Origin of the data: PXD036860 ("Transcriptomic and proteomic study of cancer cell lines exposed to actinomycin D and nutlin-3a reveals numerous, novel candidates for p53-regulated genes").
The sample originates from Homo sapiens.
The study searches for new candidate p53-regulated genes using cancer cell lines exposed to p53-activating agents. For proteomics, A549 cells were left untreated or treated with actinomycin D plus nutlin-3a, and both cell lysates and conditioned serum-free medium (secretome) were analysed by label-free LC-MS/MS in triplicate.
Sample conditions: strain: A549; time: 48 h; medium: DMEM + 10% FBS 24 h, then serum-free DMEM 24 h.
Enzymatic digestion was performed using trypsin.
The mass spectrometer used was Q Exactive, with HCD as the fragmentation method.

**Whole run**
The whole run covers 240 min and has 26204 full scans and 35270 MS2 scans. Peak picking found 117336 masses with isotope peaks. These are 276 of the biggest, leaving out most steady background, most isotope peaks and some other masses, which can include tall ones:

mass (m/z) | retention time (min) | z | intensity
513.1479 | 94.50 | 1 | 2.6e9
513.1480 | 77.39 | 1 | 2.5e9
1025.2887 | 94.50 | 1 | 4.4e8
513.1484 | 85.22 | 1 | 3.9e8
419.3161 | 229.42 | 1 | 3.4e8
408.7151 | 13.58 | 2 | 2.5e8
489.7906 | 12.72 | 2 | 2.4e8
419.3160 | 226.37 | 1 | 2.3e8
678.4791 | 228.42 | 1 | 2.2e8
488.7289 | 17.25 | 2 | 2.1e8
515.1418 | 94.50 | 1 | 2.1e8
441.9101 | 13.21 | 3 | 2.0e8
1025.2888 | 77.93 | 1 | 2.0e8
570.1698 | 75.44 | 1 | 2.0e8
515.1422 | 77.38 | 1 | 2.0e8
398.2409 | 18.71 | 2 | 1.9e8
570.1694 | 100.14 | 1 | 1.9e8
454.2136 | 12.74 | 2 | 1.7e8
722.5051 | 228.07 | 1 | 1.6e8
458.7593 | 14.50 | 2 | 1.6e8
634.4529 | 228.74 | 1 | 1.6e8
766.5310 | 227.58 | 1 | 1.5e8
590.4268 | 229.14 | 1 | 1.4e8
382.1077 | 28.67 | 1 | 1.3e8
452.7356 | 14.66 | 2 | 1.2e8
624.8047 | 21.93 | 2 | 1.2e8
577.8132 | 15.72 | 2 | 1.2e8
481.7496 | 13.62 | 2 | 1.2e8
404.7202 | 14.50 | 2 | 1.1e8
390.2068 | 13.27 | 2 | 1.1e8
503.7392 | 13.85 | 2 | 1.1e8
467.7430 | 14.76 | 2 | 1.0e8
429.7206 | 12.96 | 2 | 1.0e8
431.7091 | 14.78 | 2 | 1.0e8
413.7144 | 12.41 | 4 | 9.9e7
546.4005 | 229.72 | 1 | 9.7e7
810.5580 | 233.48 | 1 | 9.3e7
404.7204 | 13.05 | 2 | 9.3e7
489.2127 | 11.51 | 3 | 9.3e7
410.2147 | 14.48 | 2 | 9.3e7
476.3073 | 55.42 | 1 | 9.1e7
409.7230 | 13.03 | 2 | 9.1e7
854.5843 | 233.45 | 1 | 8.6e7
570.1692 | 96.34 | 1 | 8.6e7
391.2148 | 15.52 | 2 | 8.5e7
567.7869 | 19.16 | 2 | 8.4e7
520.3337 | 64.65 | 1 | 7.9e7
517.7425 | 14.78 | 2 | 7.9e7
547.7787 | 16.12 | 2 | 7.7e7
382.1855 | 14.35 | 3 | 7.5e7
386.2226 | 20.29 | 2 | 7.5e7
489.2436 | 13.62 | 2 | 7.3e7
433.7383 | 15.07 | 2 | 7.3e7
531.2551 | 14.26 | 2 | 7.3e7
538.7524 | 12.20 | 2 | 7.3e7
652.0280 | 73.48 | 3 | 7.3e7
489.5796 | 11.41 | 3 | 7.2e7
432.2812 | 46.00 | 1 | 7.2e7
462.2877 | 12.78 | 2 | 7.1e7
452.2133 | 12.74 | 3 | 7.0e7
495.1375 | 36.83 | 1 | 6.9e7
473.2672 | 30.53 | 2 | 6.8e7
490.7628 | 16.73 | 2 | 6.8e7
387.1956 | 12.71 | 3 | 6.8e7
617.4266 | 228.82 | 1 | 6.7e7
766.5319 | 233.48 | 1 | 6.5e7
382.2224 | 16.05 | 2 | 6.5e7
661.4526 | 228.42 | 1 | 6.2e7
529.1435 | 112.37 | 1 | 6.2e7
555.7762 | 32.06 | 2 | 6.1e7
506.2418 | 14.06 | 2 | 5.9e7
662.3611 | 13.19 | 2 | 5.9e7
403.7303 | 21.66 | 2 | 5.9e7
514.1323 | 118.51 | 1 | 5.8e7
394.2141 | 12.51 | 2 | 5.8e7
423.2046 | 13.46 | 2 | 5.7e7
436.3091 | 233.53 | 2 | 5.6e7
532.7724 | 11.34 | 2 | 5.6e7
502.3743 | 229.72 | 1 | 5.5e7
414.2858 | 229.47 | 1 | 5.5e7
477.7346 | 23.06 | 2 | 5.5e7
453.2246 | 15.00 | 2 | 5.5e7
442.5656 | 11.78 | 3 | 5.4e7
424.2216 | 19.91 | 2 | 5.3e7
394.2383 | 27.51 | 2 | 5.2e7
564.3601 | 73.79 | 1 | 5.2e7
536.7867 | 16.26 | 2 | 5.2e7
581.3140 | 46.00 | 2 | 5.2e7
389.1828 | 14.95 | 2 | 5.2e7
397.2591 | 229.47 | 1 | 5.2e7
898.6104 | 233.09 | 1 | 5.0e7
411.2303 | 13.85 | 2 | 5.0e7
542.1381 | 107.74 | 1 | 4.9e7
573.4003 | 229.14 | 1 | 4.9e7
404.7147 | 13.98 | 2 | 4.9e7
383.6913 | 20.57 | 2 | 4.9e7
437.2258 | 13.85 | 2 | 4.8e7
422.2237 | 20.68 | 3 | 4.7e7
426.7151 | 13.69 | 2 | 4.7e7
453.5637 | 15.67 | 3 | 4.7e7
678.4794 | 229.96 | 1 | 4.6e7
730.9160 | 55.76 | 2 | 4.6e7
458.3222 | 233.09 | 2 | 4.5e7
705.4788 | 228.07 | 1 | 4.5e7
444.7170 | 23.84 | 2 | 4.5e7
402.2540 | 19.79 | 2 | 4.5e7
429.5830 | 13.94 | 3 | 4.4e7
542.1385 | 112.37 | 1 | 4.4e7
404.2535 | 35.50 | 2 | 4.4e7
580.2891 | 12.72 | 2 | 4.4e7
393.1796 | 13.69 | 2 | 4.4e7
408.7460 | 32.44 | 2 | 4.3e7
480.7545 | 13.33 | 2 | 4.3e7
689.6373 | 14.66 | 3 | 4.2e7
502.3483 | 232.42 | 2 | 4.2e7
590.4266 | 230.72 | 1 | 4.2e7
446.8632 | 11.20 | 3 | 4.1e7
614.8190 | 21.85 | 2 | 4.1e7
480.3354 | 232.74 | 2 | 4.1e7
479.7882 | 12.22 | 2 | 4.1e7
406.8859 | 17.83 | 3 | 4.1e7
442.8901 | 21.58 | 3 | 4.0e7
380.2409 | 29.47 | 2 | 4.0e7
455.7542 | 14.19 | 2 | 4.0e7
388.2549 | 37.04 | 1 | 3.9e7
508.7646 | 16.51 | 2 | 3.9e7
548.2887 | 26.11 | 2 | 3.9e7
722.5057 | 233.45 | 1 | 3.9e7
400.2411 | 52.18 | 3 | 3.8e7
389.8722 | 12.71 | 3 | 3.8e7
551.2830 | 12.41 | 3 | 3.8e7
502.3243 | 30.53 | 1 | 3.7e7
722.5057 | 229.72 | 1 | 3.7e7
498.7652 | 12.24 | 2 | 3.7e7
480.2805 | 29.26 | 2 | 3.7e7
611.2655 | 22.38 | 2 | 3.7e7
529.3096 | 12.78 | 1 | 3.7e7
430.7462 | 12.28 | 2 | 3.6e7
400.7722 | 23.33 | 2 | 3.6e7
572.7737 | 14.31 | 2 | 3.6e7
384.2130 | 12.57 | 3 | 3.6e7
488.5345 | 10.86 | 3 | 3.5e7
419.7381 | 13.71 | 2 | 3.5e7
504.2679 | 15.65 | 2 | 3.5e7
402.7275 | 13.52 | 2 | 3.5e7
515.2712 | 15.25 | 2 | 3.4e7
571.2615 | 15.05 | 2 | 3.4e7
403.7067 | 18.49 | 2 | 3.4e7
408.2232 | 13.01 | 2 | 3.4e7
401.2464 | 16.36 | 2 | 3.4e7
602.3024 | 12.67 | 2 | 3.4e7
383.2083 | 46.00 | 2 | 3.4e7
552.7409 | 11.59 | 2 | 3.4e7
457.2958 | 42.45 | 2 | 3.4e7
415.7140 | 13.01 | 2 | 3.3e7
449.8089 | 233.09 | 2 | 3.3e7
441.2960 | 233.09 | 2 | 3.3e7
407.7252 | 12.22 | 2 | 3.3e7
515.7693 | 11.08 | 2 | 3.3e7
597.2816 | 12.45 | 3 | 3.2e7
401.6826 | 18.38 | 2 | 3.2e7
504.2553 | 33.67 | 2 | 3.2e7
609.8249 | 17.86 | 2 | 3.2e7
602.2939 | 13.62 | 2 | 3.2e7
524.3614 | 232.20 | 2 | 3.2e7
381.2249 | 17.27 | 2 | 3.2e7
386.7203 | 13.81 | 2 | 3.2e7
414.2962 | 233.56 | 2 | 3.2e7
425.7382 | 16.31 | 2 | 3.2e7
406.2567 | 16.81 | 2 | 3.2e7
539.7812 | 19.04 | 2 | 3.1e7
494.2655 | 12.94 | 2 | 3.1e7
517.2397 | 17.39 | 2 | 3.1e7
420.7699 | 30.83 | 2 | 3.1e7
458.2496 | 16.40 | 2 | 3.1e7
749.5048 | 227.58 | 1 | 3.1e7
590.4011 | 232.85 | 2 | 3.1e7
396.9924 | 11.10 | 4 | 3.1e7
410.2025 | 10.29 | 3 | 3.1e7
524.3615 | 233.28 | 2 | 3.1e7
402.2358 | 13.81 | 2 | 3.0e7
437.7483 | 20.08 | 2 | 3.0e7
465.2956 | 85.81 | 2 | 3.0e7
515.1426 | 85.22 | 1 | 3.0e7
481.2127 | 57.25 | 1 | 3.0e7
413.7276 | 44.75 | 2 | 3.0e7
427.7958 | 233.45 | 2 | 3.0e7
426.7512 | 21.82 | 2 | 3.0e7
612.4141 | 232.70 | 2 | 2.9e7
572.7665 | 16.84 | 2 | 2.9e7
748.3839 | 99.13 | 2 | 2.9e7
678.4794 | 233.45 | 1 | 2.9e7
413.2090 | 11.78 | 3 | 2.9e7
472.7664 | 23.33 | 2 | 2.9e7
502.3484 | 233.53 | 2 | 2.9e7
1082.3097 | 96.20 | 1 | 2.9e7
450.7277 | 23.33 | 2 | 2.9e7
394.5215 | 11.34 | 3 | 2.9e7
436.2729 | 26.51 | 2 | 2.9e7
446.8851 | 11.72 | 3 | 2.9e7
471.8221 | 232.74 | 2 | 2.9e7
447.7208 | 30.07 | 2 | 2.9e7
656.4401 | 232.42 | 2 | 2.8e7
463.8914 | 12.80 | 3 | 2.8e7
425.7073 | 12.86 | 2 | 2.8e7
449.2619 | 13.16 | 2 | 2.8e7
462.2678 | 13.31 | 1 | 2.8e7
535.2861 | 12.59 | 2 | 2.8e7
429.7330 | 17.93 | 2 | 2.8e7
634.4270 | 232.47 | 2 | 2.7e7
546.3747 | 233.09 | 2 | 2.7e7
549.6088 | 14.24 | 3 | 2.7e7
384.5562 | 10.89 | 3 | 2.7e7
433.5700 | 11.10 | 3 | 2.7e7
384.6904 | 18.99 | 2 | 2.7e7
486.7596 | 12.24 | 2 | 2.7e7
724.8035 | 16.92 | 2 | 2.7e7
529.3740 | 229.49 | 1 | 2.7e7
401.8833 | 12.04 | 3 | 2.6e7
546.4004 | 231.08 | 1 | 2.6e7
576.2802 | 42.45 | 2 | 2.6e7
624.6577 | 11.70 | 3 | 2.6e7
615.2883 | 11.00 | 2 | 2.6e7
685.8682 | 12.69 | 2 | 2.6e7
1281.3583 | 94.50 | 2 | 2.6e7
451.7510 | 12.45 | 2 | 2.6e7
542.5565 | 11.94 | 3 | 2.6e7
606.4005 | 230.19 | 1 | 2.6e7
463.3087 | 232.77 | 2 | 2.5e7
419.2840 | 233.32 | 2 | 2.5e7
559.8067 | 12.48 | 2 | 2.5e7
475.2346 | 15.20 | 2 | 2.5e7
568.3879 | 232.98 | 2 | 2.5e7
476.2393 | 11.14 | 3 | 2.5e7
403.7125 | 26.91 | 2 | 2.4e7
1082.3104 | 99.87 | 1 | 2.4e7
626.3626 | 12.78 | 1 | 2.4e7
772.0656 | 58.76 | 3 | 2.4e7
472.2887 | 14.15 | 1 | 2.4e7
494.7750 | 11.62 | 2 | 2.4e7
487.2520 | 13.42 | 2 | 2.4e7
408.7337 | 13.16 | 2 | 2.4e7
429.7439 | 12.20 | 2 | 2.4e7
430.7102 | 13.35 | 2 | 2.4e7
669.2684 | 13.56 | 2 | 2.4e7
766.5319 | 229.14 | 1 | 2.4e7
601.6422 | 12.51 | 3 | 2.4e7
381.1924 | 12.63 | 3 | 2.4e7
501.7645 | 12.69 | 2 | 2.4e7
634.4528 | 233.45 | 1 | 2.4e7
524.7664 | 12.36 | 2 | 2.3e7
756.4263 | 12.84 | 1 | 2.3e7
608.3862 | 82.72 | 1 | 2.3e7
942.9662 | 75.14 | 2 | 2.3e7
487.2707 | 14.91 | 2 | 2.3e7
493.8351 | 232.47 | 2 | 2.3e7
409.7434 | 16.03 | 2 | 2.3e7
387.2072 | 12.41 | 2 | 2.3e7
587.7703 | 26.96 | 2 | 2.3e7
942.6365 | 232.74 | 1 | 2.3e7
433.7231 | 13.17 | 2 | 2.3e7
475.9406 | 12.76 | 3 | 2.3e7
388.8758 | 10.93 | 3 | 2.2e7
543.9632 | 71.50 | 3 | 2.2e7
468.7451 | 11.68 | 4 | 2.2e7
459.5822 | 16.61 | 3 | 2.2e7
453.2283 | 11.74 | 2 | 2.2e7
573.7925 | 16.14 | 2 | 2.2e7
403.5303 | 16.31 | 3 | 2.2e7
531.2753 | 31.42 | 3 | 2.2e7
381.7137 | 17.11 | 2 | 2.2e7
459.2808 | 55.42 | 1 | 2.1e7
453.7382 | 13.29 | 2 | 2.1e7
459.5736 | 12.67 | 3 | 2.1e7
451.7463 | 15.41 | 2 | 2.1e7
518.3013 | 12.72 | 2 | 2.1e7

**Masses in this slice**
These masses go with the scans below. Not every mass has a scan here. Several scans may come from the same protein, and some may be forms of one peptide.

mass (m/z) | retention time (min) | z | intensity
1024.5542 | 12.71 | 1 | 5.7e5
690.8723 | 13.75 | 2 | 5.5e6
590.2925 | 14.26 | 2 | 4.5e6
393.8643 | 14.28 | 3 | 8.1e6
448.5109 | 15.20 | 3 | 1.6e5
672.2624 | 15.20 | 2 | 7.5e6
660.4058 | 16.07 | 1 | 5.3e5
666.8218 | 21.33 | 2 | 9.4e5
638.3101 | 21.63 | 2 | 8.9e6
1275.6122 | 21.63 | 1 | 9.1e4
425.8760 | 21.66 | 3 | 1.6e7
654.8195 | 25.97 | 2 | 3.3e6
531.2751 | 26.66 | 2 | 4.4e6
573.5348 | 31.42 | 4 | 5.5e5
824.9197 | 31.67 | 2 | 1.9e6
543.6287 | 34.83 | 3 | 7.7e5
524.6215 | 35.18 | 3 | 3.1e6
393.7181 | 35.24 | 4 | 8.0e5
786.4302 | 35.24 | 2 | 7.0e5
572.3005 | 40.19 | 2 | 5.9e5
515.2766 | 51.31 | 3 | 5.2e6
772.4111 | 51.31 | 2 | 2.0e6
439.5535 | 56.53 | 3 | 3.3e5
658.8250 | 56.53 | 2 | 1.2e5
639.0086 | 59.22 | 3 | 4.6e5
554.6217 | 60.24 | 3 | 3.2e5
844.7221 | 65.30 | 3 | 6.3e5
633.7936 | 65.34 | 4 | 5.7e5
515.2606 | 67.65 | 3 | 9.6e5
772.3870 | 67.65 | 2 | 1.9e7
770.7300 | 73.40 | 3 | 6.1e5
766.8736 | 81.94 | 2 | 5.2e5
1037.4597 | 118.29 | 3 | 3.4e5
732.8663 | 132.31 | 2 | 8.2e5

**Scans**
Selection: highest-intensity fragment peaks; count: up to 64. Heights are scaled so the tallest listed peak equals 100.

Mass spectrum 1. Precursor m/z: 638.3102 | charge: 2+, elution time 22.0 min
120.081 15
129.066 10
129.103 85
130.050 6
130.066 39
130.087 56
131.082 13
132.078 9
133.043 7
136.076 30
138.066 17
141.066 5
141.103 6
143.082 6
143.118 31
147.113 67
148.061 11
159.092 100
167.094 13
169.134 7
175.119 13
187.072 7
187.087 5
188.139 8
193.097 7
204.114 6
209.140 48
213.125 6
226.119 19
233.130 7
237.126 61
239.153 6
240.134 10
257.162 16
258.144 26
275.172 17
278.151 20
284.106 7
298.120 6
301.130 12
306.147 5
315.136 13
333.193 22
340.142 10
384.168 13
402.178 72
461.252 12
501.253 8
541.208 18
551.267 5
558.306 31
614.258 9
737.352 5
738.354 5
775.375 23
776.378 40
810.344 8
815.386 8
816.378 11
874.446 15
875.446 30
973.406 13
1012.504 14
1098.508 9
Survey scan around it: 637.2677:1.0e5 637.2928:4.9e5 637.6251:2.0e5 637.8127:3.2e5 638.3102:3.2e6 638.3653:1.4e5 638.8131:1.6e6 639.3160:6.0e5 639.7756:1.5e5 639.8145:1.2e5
Annotation:
147.11,y1
275.17,y2
461.25,y3
775.38,y6
874.45,y7
402.18,b3
129.10,y1-H2O
130.09,y1-NH3
257.16,y2-H2O
258.14,y2-NH3
384.17,b3-H2O
237.13,a2
187.07,GE internal
301.13,YH internal
136.08,imm(Y)
159.09,imm(W)
Possible sequences:
1) TYHVGEQWQK [very high]

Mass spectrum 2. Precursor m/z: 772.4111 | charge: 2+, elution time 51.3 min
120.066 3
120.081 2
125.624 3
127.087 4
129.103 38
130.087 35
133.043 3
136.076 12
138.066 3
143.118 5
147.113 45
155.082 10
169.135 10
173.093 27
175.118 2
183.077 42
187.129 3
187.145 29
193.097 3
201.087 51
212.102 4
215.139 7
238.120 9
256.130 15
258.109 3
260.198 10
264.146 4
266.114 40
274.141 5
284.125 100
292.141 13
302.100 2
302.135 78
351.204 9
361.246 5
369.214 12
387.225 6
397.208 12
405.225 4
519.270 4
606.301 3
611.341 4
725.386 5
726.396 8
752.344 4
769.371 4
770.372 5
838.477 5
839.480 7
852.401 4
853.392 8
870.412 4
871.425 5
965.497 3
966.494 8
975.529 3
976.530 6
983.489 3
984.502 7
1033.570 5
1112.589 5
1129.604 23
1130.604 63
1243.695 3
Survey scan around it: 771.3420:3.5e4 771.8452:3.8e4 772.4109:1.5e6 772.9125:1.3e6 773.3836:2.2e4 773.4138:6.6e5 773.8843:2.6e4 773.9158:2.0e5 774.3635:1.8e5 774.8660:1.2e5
Annotation:
147.11,y1
260.20,y2
361.25,y3
611.34,y5
725.39,y6
838.48,y7
975.53,y8
1129.60,y10
201.09,b2
302.14,b3
129.10,y1-H2O
130.09,y1-NH3
183.08,b2-H2O
284.13,b3-H2O
397.21,b4-H2O
173.09,a2
274.14,a3
127.09,PG-CO internal
155.08,PG internal
187.15,TI-CO internal
215.14,TI internal
292.14,PGH internal
369.21,TIPG internal
405.23,IPGH internal
519.27,PGHLN internal
606.30,PGHLNS internal
136.08,imm(Y)
Possible sequences:
1) EATIPGHLNSYTIK [very high]

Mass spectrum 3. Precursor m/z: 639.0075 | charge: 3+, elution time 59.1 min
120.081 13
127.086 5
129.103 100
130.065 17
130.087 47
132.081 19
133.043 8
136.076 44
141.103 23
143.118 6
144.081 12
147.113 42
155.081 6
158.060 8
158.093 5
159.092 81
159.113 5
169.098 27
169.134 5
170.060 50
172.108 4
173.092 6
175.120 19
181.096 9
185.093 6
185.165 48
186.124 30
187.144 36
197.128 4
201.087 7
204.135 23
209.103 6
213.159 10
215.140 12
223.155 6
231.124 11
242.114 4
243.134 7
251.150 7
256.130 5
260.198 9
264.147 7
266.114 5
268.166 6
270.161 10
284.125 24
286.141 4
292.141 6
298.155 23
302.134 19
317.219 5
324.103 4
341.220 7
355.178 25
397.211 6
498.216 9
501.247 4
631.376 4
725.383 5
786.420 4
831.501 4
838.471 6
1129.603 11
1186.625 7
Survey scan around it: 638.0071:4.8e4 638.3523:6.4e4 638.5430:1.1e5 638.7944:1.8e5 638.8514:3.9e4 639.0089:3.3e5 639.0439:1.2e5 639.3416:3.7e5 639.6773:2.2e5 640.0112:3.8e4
Annotation:
147.11,y1
260.20,y2
725.38,y6
838.47,y7
1129.60,y10
501.25,b3
786.42,b6
129.10,y1-H2O
130.09,y1-NH3
355.18,b2-NH3
268.17,IPG internal
284.13,EAT-H2O internal
292.14,PGH internal
302.13,EAT internal
136.08,imm(Y)
159.09,imm(W)
Possible sequences:
1) (cam)-WKEATIPGHLNSYTIK [very low]
2) WK(cam)EATIPGHLNSYTIK [very low]

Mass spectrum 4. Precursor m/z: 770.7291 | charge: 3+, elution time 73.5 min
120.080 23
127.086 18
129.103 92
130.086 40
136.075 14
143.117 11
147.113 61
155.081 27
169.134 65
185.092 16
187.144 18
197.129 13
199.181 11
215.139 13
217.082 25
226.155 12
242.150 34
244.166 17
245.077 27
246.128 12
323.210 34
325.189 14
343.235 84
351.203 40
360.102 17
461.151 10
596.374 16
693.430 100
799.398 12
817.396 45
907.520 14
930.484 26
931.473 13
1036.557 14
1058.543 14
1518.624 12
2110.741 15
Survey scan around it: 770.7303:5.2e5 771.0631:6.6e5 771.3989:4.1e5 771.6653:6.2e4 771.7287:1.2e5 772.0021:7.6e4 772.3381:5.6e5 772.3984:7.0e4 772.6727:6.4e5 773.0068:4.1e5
Annotation:
147.11,y1
343.24,y3
596.37,y6
693.43,y7
907.52,y9
1036.56,y10
817.40,b7
930.48,b8
1058.54,b9
129.10,y1-H2O
130.09,y1-NH3
799.40,b7-H2O
127.09,PG-CO internal
155.08,PG internal
169.13,VP-CO internal
187.14,TI-CO internal
197.13,VP internal
215.14,TI internal
217.08,ES internal
242.15,IQ internal
245.08,DE internal
351.20,VPGP internal
360.10,DED internal
461.15,TDED internal
Possible sequences:
1) KESEETIIQTDEDVPGPVPVK [high]

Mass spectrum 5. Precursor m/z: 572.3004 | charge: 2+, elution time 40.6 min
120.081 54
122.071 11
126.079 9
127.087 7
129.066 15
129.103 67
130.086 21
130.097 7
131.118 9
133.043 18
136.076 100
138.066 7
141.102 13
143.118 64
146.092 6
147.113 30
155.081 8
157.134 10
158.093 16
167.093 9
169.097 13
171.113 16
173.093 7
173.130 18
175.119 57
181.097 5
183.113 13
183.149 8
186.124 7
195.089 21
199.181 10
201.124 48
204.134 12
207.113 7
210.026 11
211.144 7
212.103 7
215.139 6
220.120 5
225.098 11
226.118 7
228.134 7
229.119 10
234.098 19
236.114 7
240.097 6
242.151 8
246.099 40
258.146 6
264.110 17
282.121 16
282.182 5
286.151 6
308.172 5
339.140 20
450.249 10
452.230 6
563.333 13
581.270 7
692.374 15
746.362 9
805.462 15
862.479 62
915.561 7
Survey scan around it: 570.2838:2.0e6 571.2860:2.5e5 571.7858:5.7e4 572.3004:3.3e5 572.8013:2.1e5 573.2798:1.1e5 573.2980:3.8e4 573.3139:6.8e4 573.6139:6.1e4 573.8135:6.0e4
Annotation:
175.12,y1
450.25,y3
563.33,y4
692.37,y5
805.46,y6
862.48,y7
282.12,b3
339.14,b4
452.23,b5
581.27,b6
158.09,y1-NH3
286.15,y2-NH3
264.11,b3-H2O
308.17,HGL internal
120.08,imm(F)
Possible sequences:
1) GSHGLEIFQR [very high]

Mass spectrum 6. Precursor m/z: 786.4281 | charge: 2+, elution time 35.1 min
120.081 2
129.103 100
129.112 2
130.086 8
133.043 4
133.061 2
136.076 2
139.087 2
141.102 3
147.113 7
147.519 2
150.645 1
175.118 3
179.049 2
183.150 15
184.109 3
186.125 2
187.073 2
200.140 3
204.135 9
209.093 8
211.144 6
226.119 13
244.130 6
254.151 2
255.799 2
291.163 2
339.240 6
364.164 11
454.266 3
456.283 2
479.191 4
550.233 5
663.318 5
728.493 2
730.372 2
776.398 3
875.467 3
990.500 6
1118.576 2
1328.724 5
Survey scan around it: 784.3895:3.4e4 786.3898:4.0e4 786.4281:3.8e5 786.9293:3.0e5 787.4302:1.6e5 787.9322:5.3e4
Annotation:
147.11,y1
204.14,y2
364.16,y3
479.19,y4
550.23,y5
663.32,y6
776.40,y7
875.47,y8
990.50,y9
1118.58,y10
1328.72,y12
244.13,b2
454.27,b4
129.10,y1-H2O
130.09,y1-NH3
186.13,y2-H2O
226.12,b2-H2O
339.24,KPL internal
456.28,LKDV internal
133.04,imm(C(cam))
Possible sequences:
1) DKPLKDVIIADC(cam)GK [very high]

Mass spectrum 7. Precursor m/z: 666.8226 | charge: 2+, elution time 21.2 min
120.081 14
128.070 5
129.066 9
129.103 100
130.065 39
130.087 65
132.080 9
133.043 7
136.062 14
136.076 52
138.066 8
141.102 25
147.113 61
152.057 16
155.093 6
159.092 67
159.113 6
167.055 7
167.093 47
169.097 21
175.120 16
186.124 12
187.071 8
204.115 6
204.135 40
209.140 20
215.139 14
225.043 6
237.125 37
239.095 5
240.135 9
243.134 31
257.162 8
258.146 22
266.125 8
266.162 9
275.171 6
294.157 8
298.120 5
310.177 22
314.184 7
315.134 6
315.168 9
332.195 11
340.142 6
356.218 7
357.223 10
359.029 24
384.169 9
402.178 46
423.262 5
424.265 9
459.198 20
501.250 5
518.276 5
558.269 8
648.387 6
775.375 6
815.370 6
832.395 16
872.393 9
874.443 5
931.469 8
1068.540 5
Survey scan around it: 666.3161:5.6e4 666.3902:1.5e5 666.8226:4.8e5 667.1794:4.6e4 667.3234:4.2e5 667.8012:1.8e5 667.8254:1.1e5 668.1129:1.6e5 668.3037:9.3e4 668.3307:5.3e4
Relative to scan 1, this peptide measures about 57.02 Da heavier. The peaks in common include that scan's b3, y1 and y2. Moved by the same mass: scan 1's y6 to 832.40, y7 to 931.47.
Annotation:
147.11,y1
275.17,y2
775.38,y5
832.40,y6
931.47,y7
1068.54,y8
402.18,b3
501.25,b4
558.27,b5
872.39,b7
129.10,y1-H2O
130.09,y1-NH3
257.16,y2-H2O
258.15,y2-NH3
815.37,y6-NH3
384.17,b3-H2O
237.13,a2
294.16,HVG internal
136.08,imm(Y)
159.09,imm(W)
Possible sequences:
1) TYHVGE(cam)QWQK [moderate]

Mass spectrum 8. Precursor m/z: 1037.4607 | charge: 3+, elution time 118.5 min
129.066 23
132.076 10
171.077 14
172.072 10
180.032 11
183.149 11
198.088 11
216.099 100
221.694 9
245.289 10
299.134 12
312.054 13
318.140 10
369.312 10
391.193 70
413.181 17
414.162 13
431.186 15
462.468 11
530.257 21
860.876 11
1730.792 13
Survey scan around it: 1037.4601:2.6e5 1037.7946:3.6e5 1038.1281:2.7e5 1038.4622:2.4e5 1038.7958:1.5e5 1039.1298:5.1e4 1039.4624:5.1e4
Annotation:
391.19,y3
318.14,y5^2+
216.10,b2
431.19,b4
530.26,b5
198.09,b2-H2O
299.13,b3-H2O
413.18,b4-H2O
414.16,b4-NH3
Possible sequences:
1) TNTNVNC(cam)PIEC(cam)FMPLDVQADREDSRE [low]

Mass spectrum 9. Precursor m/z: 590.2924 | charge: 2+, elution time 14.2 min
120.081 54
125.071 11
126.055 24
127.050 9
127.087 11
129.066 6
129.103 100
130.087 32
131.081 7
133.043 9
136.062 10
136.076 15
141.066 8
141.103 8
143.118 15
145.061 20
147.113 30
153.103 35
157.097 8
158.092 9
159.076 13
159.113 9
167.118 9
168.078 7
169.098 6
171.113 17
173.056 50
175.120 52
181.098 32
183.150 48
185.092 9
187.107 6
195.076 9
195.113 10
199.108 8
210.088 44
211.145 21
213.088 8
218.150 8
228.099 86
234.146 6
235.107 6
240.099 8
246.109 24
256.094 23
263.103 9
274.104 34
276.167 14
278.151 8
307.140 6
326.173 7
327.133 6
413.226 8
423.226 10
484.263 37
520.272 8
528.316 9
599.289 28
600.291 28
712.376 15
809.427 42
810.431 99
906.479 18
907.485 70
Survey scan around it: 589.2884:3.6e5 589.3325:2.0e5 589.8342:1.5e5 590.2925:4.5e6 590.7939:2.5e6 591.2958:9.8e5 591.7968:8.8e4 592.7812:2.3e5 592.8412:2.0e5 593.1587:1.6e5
Annotation:
175.12,y1
276.17,y2
413.23,y3
484.26,y4
599.29,y5
712.38,y6
809.43,y7
906.48,y8
173.06,b2
274.10,b3
158.09,y1-NH3
256.09,b3-H2O
145.06,a2
246.11,a3
326.17,PID internal
423.23,PPID internal
Possible sequences:
1) DGTPPIDAHTR [very high]

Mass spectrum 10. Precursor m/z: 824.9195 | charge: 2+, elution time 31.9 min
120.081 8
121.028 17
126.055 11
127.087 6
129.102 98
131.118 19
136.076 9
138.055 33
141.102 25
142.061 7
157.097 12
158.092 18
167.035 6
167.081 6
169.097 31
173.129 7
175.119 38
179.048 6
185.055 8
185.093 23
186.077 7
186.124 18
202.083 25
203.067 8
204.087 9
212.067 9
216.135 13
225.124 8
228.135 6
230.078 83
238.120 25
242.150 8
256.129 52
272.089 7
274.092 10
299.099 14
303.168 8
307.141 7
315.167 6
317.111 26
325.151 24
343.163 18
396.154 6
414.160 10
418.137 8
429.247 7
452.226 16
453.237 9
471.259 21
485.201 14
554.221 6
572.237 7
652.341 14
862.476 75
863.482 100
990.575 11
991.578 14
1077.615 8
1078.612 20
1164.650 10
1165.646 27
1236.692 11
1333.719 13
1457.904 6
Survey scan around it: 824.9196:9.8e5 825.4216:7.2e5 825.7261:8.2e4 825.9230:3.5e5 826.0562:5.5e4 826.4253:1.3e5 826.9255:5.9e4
Annotation:
175.12,y1
452.23,y3
652.34,y5
862.48,y7
990.58,y8
1077.62,y9
1164.65,y10
230.08,b2
317.11,b3
414.16,b4
485.20,b5
572.24,b6
158.09,y1-NH3
212.07,b2-H2O
299.10,b3-H2O
396.15,b4-H2O
554.22,b6-H2O
202.08,a2
238.12,SPA-H2O internal
256.13,SPA internal
303.17,SSK internal
315.17,SIN internal
343.16,SPAS internal
471.26,PASSK internal
136.08,imm(Y)
Possible sequences:
1) (cam)-GDSPASSKPISINYR [moderate]

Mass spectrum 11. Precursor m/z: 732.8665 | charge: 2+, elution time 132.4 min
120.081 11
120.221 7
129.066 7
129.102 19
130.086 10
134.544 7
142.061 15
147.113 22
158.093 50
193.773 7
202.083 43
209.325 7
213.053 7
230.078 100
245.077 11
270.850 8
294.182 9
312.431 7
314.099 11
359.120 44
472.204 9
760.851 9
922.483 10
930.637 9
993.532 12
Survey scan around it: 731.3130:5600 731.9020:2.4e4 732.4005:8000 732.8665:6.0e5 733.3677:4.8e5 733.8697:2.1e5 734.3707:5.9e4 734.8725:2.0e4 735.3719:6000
Annotation:
147.11,y1
294.18,y2
922.48,y8
993.53,y9
230.08,b2
359.12,b3
472.20,b4
129.10,y1-H2O
130.09,y1-NH3
202.08,a2
245.08,DE internal
120.08,imm(F)
Possible sequences:
1) (cam)-GDELADSALEIFK [moderate]

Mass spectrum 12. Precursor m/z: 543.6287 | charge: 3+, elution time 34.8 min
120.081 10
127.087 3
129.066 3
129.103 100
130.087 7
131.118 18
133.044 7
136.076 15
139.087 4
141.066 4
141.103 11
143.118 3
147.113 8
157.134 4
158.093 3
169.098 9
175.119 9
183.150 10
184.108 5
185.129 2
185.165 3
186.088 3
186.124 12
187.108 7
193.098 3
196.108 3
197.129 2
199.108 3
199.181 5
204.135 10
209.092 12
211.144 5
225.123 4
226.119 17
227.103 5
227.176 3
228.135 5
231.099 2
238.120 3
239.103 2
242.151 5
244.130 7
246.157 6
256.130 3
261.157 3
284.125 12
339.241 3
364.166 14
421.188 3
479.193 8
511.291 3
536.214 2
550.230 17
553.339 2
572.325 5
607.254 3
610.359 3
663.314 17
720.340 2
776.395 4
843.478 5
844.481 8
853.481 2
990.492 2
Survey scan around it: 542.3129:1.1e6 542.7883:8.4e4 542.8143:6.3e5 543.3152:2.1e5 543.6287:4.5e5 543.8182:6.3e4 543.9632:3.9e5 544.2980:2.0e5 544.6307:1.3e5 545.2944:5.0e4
Annotation: no assignments
Possible sequences: no peptide assigned

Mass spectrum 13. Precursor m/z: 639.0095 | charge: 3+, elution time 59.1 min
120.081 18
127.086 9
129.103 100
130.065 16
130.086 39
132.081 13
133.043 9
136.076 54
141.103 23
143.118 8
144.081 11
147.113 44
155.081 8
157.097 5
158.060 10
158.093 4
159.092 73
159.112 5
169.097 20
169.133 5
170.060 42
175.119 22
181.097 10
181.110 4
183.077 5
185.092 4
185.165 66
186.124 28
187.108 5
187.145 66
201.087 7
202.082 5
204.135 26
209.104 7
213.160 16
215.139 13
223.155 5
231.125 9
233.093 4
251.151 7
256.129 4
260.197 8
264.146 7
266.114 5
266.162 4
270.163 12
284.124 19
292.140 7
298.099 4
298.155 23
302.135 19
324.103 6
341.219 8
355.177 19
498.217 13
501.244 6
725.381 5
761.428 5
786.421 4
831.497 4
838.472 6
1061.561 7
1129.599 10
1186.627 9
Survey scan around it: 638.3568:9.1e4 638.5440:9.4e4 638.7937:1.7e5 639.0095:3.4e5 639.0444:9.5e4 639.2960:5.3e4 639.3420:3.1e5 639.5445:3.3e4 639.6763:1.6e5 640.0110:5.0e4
Annotation:
147.11,y1
260.20,y2
725.38,y6
838.47,y7
1129.60,y10
501.24,b3
786.42,b6
129.10,y1-H2O
130.09,y1-NH3
355.18,b2-NH3
284.12,EAT-H2O internal
292.14,PGH internal
302.14,EAT internal
136.08,imm(Y)
159.09,imm(W)
Possible sequences:
1) (cam)-WKEATIPGHLNSYTIK [very low]

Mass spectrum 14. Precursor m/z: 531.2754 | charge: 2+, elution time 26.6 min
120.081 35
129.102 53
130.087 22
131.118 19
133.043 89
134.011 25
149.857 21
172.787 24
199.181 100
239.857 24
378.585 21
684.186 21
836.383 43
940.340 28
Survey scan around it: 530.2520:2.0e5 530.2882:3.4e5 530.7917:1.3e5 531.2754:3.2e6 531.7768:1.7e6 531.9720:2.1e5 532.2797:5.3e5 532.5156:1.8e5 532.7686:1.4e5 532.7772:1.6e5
Annotation:
836.38,y8
Possible sequences:
1) KPATDGM(ox)AVR [low]

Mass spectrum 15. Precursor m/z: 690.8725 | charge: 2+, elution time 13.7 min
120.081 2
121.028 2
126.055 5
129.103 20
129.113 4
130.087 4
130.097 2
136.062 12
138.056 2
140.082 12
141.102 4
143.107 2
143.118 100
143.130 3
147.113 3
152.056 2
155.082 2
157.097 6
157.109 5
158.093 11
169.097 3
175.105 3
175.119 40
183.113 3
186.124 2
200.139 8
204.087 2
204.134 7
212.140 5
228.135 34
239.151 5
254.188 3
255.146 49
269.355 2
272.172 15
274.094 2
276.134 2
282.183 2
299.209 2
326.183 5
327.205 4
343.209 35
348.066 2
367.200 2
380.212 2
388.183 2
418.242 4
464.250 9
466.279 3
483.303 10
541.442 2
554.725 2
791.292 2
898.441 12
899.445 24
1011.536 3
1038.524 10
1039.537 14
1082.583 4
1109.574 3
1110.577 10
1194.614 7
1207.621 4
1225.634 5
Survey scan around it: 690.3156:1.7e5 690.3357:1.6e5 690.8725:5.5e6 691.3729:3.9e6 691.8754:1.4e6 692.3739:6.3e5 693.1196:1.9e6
Annotation:
175.12,y1
272.17,y2
343.21,y3
898.44,y9
228.14,b2
327.21,b3
483.30,b4
1109.57,b11
157.11,y1-H2O
158.09,y1-NH3
255.15,y2-NH3
326.18,y3-NH3
466.28,b4-NH3
143.12,a1
200.14,a2
299.21,a3
129.10,GV-CO internal
141.10,AP-CO internal
157.10,GV internal
169.10,AP internal
129.11,imm(R)
Possible sequences:
1) (cam)-LGVRPSQGGEAPR [moderate]

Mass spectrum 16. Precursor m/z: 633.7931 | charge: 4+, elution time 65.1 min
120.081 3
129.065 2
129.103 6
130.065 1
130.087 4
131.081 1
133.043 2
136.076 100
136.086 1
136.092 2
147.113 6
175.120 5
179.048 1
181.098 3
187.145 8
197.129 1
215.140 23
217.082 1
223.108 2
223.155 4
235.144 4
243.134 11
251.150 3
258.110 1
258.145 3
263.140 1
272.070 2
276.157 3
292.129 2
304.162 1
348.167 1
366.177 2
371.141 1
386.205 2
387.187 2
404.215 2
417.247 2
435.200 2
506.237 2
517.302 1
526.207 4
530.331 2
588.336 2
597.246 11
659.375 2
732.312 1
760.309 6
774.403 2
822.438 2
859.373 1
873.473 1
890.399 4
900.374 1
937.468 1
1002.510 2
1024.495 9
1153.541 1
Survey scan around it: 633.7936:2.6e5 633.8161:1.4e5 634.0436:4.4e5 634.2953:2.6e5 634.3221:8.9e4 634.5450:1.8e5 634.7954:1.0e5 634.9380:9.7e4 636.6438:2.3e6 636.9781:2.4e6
Annotation:
147.11,y1
276.16,y2
404.22,y3
517.30,y4
588.34,y5
774.40,y7
873.47,y8
1002.51,y9
251.15,b2
366.18,b3
526.21,b4
597.25,b5
760.31,b6
859.37,b7
129.10,y1-H2O
130.09,y1-NH3
258.15,y2-H2O
386.21,y3-H2O
387.19,y3-NH3
348.17,b3-H2O
223.16,a2
732.31,a6
235.14,YV-CO internal
258.11,QE internal
263.14,YV internal
292.13,YQ internal
133.04,imm(C(cam))
136.08,imm(Y)
Possible sequences:
1) HIDC(cam)AYVYQNEHEVGEAIQEK [very high]

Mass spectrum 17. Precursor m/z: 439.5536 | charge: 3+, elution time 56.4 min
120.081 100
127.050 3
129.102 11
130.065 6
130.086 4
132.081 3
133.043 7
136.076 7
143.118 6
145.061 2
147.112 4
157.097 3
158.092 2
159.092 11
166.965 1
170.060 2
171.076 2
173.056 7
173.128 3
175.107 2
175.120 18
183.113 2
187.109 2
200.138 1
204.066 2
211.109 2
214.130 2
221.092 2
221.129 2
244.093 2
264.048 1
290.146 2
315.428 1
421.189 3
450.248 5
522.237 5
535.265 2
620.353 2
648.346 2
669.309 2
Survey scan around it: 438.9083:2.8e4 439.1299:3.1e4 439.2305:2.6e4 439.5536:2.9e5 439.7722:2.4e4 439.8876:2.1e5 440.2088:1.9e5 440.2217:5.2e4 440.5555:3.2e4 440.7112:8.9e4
Annotation:
175.12,y1
290.15,y2
421.19,y3
522.24,y4
669.31,y5
214.13,b2
535.27,b5
648.35,b6
158.09,y1-NH3
620.35,a6
221.09,YG internal
120.08,imm(F)
136.08,imm(Y)
Possible sequences:
1) GRYGTLFTMDR [very high]

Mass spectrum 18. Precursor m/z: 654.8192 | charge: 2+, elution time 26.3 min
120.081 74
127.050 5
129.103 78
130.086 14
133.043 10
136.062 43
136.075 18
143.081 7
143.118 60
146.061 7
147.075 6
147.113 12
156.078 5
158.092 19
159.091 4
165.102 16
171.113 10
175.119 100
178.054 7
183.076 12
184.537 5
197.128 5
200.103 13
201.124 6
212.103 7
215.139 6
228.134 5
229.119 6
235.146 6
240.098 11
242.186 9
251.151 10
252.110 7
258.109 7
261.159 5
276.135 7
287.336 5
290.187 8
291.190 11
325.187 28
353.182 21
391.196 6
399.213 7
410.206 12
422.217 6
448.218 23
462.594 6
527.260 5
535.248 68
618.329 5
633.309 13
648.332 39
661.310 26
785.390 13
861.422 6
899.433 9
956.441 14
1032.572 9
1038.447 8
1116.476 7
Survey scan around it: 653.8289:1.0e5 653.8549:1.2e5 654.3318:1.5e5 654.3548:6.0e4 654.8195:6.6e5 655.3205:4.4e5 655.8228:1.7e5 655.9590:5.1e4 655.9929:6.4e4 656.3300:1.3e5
Annotation:
175.12,y1
391.20,y3
448.22,y4
535.25,y5
648.33,y6
785.39,y7
899.43,y8
183.08,b2
240.10,b3
353.18,b4
410.21,b5
661.31,b7
861.42,b9
158.09,y1-NH3
212.10,a3
325.19,a4
633.31,a7
143.12,GL-CO internal
171.11,GL internal
201.12,LS internal
228.13,GLG internal
251.15,HL internal
252.11,NH internal
422.22,LGNH internal
Possible sequences:
1) (pyro)-QAGLGNHLSGSER [very high]

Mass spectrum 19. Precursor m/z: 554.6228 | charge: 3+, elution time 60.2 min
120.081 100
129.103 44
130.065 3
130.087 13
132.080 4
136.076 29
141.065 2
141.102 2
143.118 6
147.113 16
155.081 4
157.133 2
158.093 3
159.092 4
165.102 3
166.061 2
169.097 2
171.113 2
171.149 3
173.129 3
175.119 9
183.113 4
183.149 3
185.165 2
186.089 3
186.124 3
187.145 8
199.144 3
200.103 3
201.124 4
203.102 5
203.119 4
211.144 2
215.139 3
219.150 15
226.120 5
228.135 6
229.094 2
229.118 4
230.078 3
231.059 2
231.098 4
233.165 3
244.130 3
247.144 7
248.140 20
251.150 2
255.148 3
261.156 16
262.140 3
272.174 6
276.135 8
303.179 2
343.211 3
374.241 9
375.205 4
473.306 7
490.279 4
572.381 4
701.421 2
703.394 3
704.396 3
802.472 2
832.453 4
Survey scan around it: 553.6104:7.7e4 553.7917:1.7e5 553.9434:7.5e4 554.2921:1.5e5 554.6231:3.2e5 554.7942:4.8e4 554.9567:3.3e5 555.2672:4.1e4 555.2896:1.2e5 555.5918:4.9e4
Annotation:
147.11,y1
261.16,y2
374.24,y3
473.31,y4
572.38,y5
701.42,y6
802.47,y7
247.14,b2
375.21,b3
129.10,y1-H2O
130.09,y1-NH3
244.13,y2-NH3
219.15,a2
158.09,AN-CO internal
171.15,VV-CO internal
186.09,AN internal
199.14,VV internal
200.10,QA internal
201.12,EV-CO internal
203.10,TE-CO internal
228.14,LN internal
229.09,NN internal
229.12,EV internal
230.08,ND internal
231.10,TE internal
248.14,FQ-CO internal
276.14,FQ internal
120.08,imm(F)
Possible sequences:
1) VFQANNDATEVVLNK [very high]

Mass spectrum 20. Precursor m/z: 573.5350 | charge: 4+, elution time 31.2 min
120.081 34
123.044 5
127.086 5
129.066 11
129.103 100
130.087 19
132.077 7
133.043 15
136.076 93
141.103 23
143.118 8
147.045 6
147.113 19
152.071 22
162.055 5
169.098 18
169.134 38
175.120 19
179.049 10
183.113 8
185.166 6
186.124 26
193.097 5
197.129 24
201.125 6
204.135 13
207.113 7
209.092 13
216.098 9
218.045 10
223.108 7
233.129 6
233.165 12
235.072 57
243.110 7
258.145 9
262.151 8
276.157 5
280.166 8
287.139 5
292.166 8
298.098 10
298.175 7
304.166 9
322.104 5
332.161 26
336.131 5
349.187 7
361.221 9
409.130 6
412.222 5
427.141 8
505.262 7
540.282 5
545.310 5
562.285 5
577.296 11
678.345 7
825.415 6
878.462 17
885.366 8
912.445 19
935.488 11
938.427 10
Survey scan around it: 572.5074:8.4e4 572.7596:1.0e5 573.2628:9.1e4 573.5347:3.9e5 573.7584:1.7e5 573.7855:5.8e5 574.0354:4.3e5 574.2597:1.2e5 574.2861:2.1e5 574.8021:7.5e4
Annotation:
147.11,y1
276.16,y2
505.26,y4
878.46,y7
349.19,b2
545.31,b4
129.10,y1-H2O
130.09,y1-NH3
258.15,y2-H2O
332.16,b2-NH3
193.10,a1
280.17,PVT-H2O internal
298.18,PVT internal
409.13,EC(cam)H-H2O internal
412.22,PVTN internal
427.14,EC(cam)H internal
540.28,PVTNQ internal
133.04,imm(C(cam))
136.08,imm(Y)
Possible sequences:
1) (cam)-YKPVTNQVEC(cam)HPYLTQEK [very low]

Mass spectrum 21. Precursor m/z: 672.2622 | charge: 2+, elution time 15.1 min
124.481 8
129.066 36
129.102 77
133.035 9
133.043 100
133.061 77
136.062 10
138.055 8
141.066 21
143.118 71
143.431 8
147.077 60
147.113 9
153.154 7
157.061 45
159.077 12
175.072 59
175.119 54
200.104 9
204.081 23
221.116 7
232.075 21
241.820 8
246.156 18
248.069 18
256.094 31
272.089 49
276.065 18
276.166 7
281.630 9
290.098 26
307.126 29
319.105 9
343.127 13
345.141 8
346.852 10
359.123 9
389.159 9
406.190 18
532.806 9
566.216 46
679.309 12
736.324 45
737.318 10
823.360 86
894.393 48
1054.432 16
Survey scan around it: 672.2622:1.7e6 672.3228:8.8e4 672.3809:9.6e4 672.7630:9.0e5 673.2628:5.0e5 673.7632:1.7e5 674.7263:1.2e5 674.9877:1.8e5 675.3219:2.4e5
Annotation:
175.12,y1
246.16,y2
406.19,y3
566.22,y4
679.31,y5
736.32,y6
823.36,y7
894.39,y8
1054.43,y9
175.07,b2
290.10,b3
389.16,y3-NH3
157.06,b2-H2O
272.09,b3-H2O
147.08,a2
141.07,AS-H2O internal
159.08,AS internal
204.08,C(cam)A-CO internal
232.08,C(cam)A internal
248.07,DC(cam)-CO internal
276.07,DC(cam) internal
133.04,imm(C(cam))
Possible sequences:
1) SSDC(cam)ASGLC(cam)C(cam)AR [very high]

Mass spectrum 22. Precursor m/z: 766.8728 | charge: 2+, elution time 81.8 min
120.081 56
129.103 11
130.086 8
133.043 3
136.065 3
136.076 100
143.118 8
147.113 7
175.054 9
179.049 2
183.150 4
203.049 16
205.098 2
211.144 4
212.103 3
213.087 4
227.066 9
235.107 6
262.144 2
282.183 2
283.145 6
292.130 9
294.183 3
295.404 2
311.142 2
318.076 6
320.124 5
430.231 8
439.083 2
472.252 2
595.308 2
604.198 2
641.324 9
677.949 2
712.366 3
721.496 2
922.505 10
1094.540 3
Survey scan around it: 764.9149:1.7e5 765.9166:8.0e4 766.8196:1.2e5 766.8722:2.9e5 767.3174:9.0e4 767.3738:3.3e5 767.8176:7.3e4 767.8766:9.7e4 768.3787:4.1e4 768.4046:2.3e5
Annotation:
147.11,y1
262.14,y2
430.23,y4
641.32,y6
712.37,y7
922.51,y9
1094.54,y11
292.13,b3
129.10,y1-H2O
130.09,y1-NH3
183.15,PL-CO internal
205.10,FG internal
211.14,PL internal
212.10,PN internal
213.09,DP internal
282.18,PLA internal
283.15,YF-CO internal
311.14,YF internal
320.12,FGD internal
120.08,imm(F)
136.08,imm(Y)
Possible sequences:
1) AGYFGDPLAPNPADK [very high]

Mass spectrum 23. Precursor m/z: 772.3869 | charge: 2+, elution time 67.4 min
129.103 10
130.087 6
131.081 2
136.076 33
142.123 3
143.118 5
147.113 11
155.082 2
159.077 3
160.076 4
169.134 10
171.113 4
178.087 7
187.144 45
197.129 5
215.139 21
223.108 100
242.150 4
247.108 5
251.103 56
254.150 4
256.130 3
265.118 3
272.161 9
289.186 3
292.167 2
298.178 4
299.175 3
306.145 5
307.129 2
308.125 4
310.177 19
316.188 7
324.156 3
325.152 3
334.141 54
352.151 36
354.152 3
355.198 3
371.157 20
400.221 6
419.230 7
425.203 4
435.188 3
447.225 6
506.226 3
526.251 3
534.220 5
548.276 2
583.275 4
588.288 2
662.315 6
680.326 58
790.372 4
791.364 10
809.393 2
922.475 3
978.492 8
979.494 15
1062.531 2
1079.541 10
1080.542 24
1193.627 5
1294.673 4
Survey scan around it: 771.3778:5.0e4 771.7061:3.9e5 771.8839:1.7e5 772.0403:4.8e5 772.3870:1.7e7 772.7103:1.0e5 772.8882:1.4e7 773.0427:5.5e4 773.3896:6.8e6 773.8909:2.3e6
Annotation:
147.11,y1
310.18,y2
425.20,y3
526.25,y4
583.28,y5
680.33,y6
978.49,y9
1079.54,y10
251.10,b2
352.15,b3
129.10,y1-H2O
130.09,y1-NH3
292.17,y2-H2O
662.32,y6-H2O
790.37,y7-H2O
791.36,y7-NH3
334.14,b3-H2O
447.23,b4-H2O
548.28,b5-H2O
223.11,a2
324.16,a3
131.08,TG-CO internal
143.12,GL-CO internal
155.08,PG internal
159.08,TG internal
171.11,GL internal
187.14,TI-CO internal
197.13,TI-H2O internal
215.14,TI internal
242.15,LQ internal
247.11,YT-H2O internal
254.15,ITG-H2O internal
256.13,PGT internal
265.12,YT internal
272.16,ITG internal
298.18,TIT-H2O internal
299.18,GLQ internal
316.19,TIT internal
371.16,PGTD internal
400.22,TGLQ internal
534.22,PGTDY internal
136.08,imm(Y)
Possible sequences:
1) SYTITGLQPGTDYK [very high]

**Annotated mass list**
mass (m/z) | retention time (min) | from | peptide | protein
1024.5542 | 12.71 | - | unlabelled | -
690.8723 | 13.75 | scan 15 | (cam)-LGVRPSQGGEAPR (uncertain) | FN1, if the peptide is right
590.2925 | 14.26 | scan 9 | DGTPPIDAHTR | TGFBI
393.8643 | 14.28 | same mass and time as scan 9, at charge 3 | DGTPPIDAHTR | TGFBI
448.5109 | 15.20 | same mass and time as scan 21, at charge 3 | SSDC(cam)ASGLC(cam)C(cam)AR | DKK1
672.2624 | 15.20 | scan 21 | SSDC(cam)ASGLC(cam)C(cam)AR | DKK1
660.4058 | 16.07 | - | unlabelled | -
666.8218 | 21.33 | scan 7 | TYHVGE(cam)QWQK (uncertain) | FN1, if the peptide is right
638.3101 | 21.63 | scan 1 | TYHVGEQWQK | FN1
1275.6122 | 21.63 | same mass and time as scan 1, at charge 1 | TYHVGEQWQK | FN1
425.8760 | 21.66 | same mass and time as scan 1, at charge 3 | TYHVGEQWQK | FN1
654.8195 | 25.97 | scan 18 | (pyro)-QAGLGNHLSGSER | TGFBI
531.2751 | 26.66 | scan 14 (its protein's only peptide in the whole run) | KPATDGM(ox)AVR (uncertain) | SAP130, if the peptide is right (rests on one peptide)
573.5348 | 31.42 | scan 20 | (cam)-YKPVTNQVEC(cam)HPYLTQEK (only a guess) | AKR1B10 (or a close relative), if the peptide is right
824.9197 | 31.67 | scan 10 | (cam)-GDSPASSKPISINYR (uncertain) | FN1, if the peptide is right
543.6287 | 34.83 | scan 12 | unlabelled | -
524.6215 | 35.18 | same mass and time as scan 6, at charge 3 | DKPLKDVIIADC(cam)GK | PPIB
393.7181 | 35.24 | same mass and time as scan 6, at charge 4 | DKPLKDVIIADC(cam)GK | PPIB
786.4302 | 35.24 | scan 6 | DKPLKDVIIADC(cam)GK | PPIB
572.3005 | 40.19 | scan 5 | GSHGLEIFQR | DKK1 (or a close relative)
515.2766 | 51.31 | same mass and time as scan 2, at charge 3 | EATIPGHLNSYTIK | FN1
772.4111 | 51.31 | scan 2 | EATIPGHLNSYTIK | FN1
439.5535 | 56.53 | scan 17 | GRYGTLFTMDR | TGFBI
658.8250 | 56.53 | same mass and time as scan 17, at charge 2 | GRYGTLFTMDR | TGFBI
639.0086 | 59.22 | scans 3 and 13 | (cam)-WKEATIPGHLNSYTIK (only a guess) | FN1, if the peptide is right
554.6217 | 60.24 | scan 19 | VFQANNDATEVVLNK | NRP2
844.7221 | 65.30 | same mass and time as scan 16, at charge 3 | HIDC(cam)AYVYQNEHEVGEAIQEK | AKR1B10
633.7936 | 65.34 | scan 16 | HIDC(cam)AYVYQNEHEVGEAIQEK | AKR1B10
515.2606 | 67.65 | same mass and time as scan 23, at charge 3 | SYTITGLQPGTDYK | FN1
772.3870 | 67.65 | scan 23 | SYTITGLQPGTDYK | FN1
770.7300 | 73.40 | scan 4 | KESEETIIQTDEDVPGPVPVK | PTPRK
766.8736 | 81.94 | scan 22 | AGYFGDPLAPNPADK | LAMC2
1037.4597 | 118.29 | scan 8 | TNTNVNC(cam)PIEC(cam)FMPLDVQADREDSRE (uncertain) | FN1, if the peptide is right
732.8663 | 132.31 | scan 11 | (cam)-GDELADSALEIFK (uncertain) | TGFBI, if the peptide is right

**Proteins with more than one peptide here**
- Scans 1, 2 and 23: 3 peptides of Fibronectin (FN1, P02751). These scans cover residues 656-669, 1958-1971 and 2392-2401 of its 2477 residues. Scans 3, 7, 8, 10, 13 and 15 may belong here too.
- Scans 5 and 21: 2 peptides of Dickkopf-related protein 1 (DKK1, O94907). These scans cover residues 192-203 and 227-236 of its 266 residues. 1 of the peptides could also come from a close relative.
- Scans 9, 17 and 18: 3 peptides of Transforming growth factor-beta-induced protein ig-h3 (TGFBI, Q15582). These scans cover residues 397-409, 422-432 and 486-496 of its 683 residues. Scan 11 may belong here too.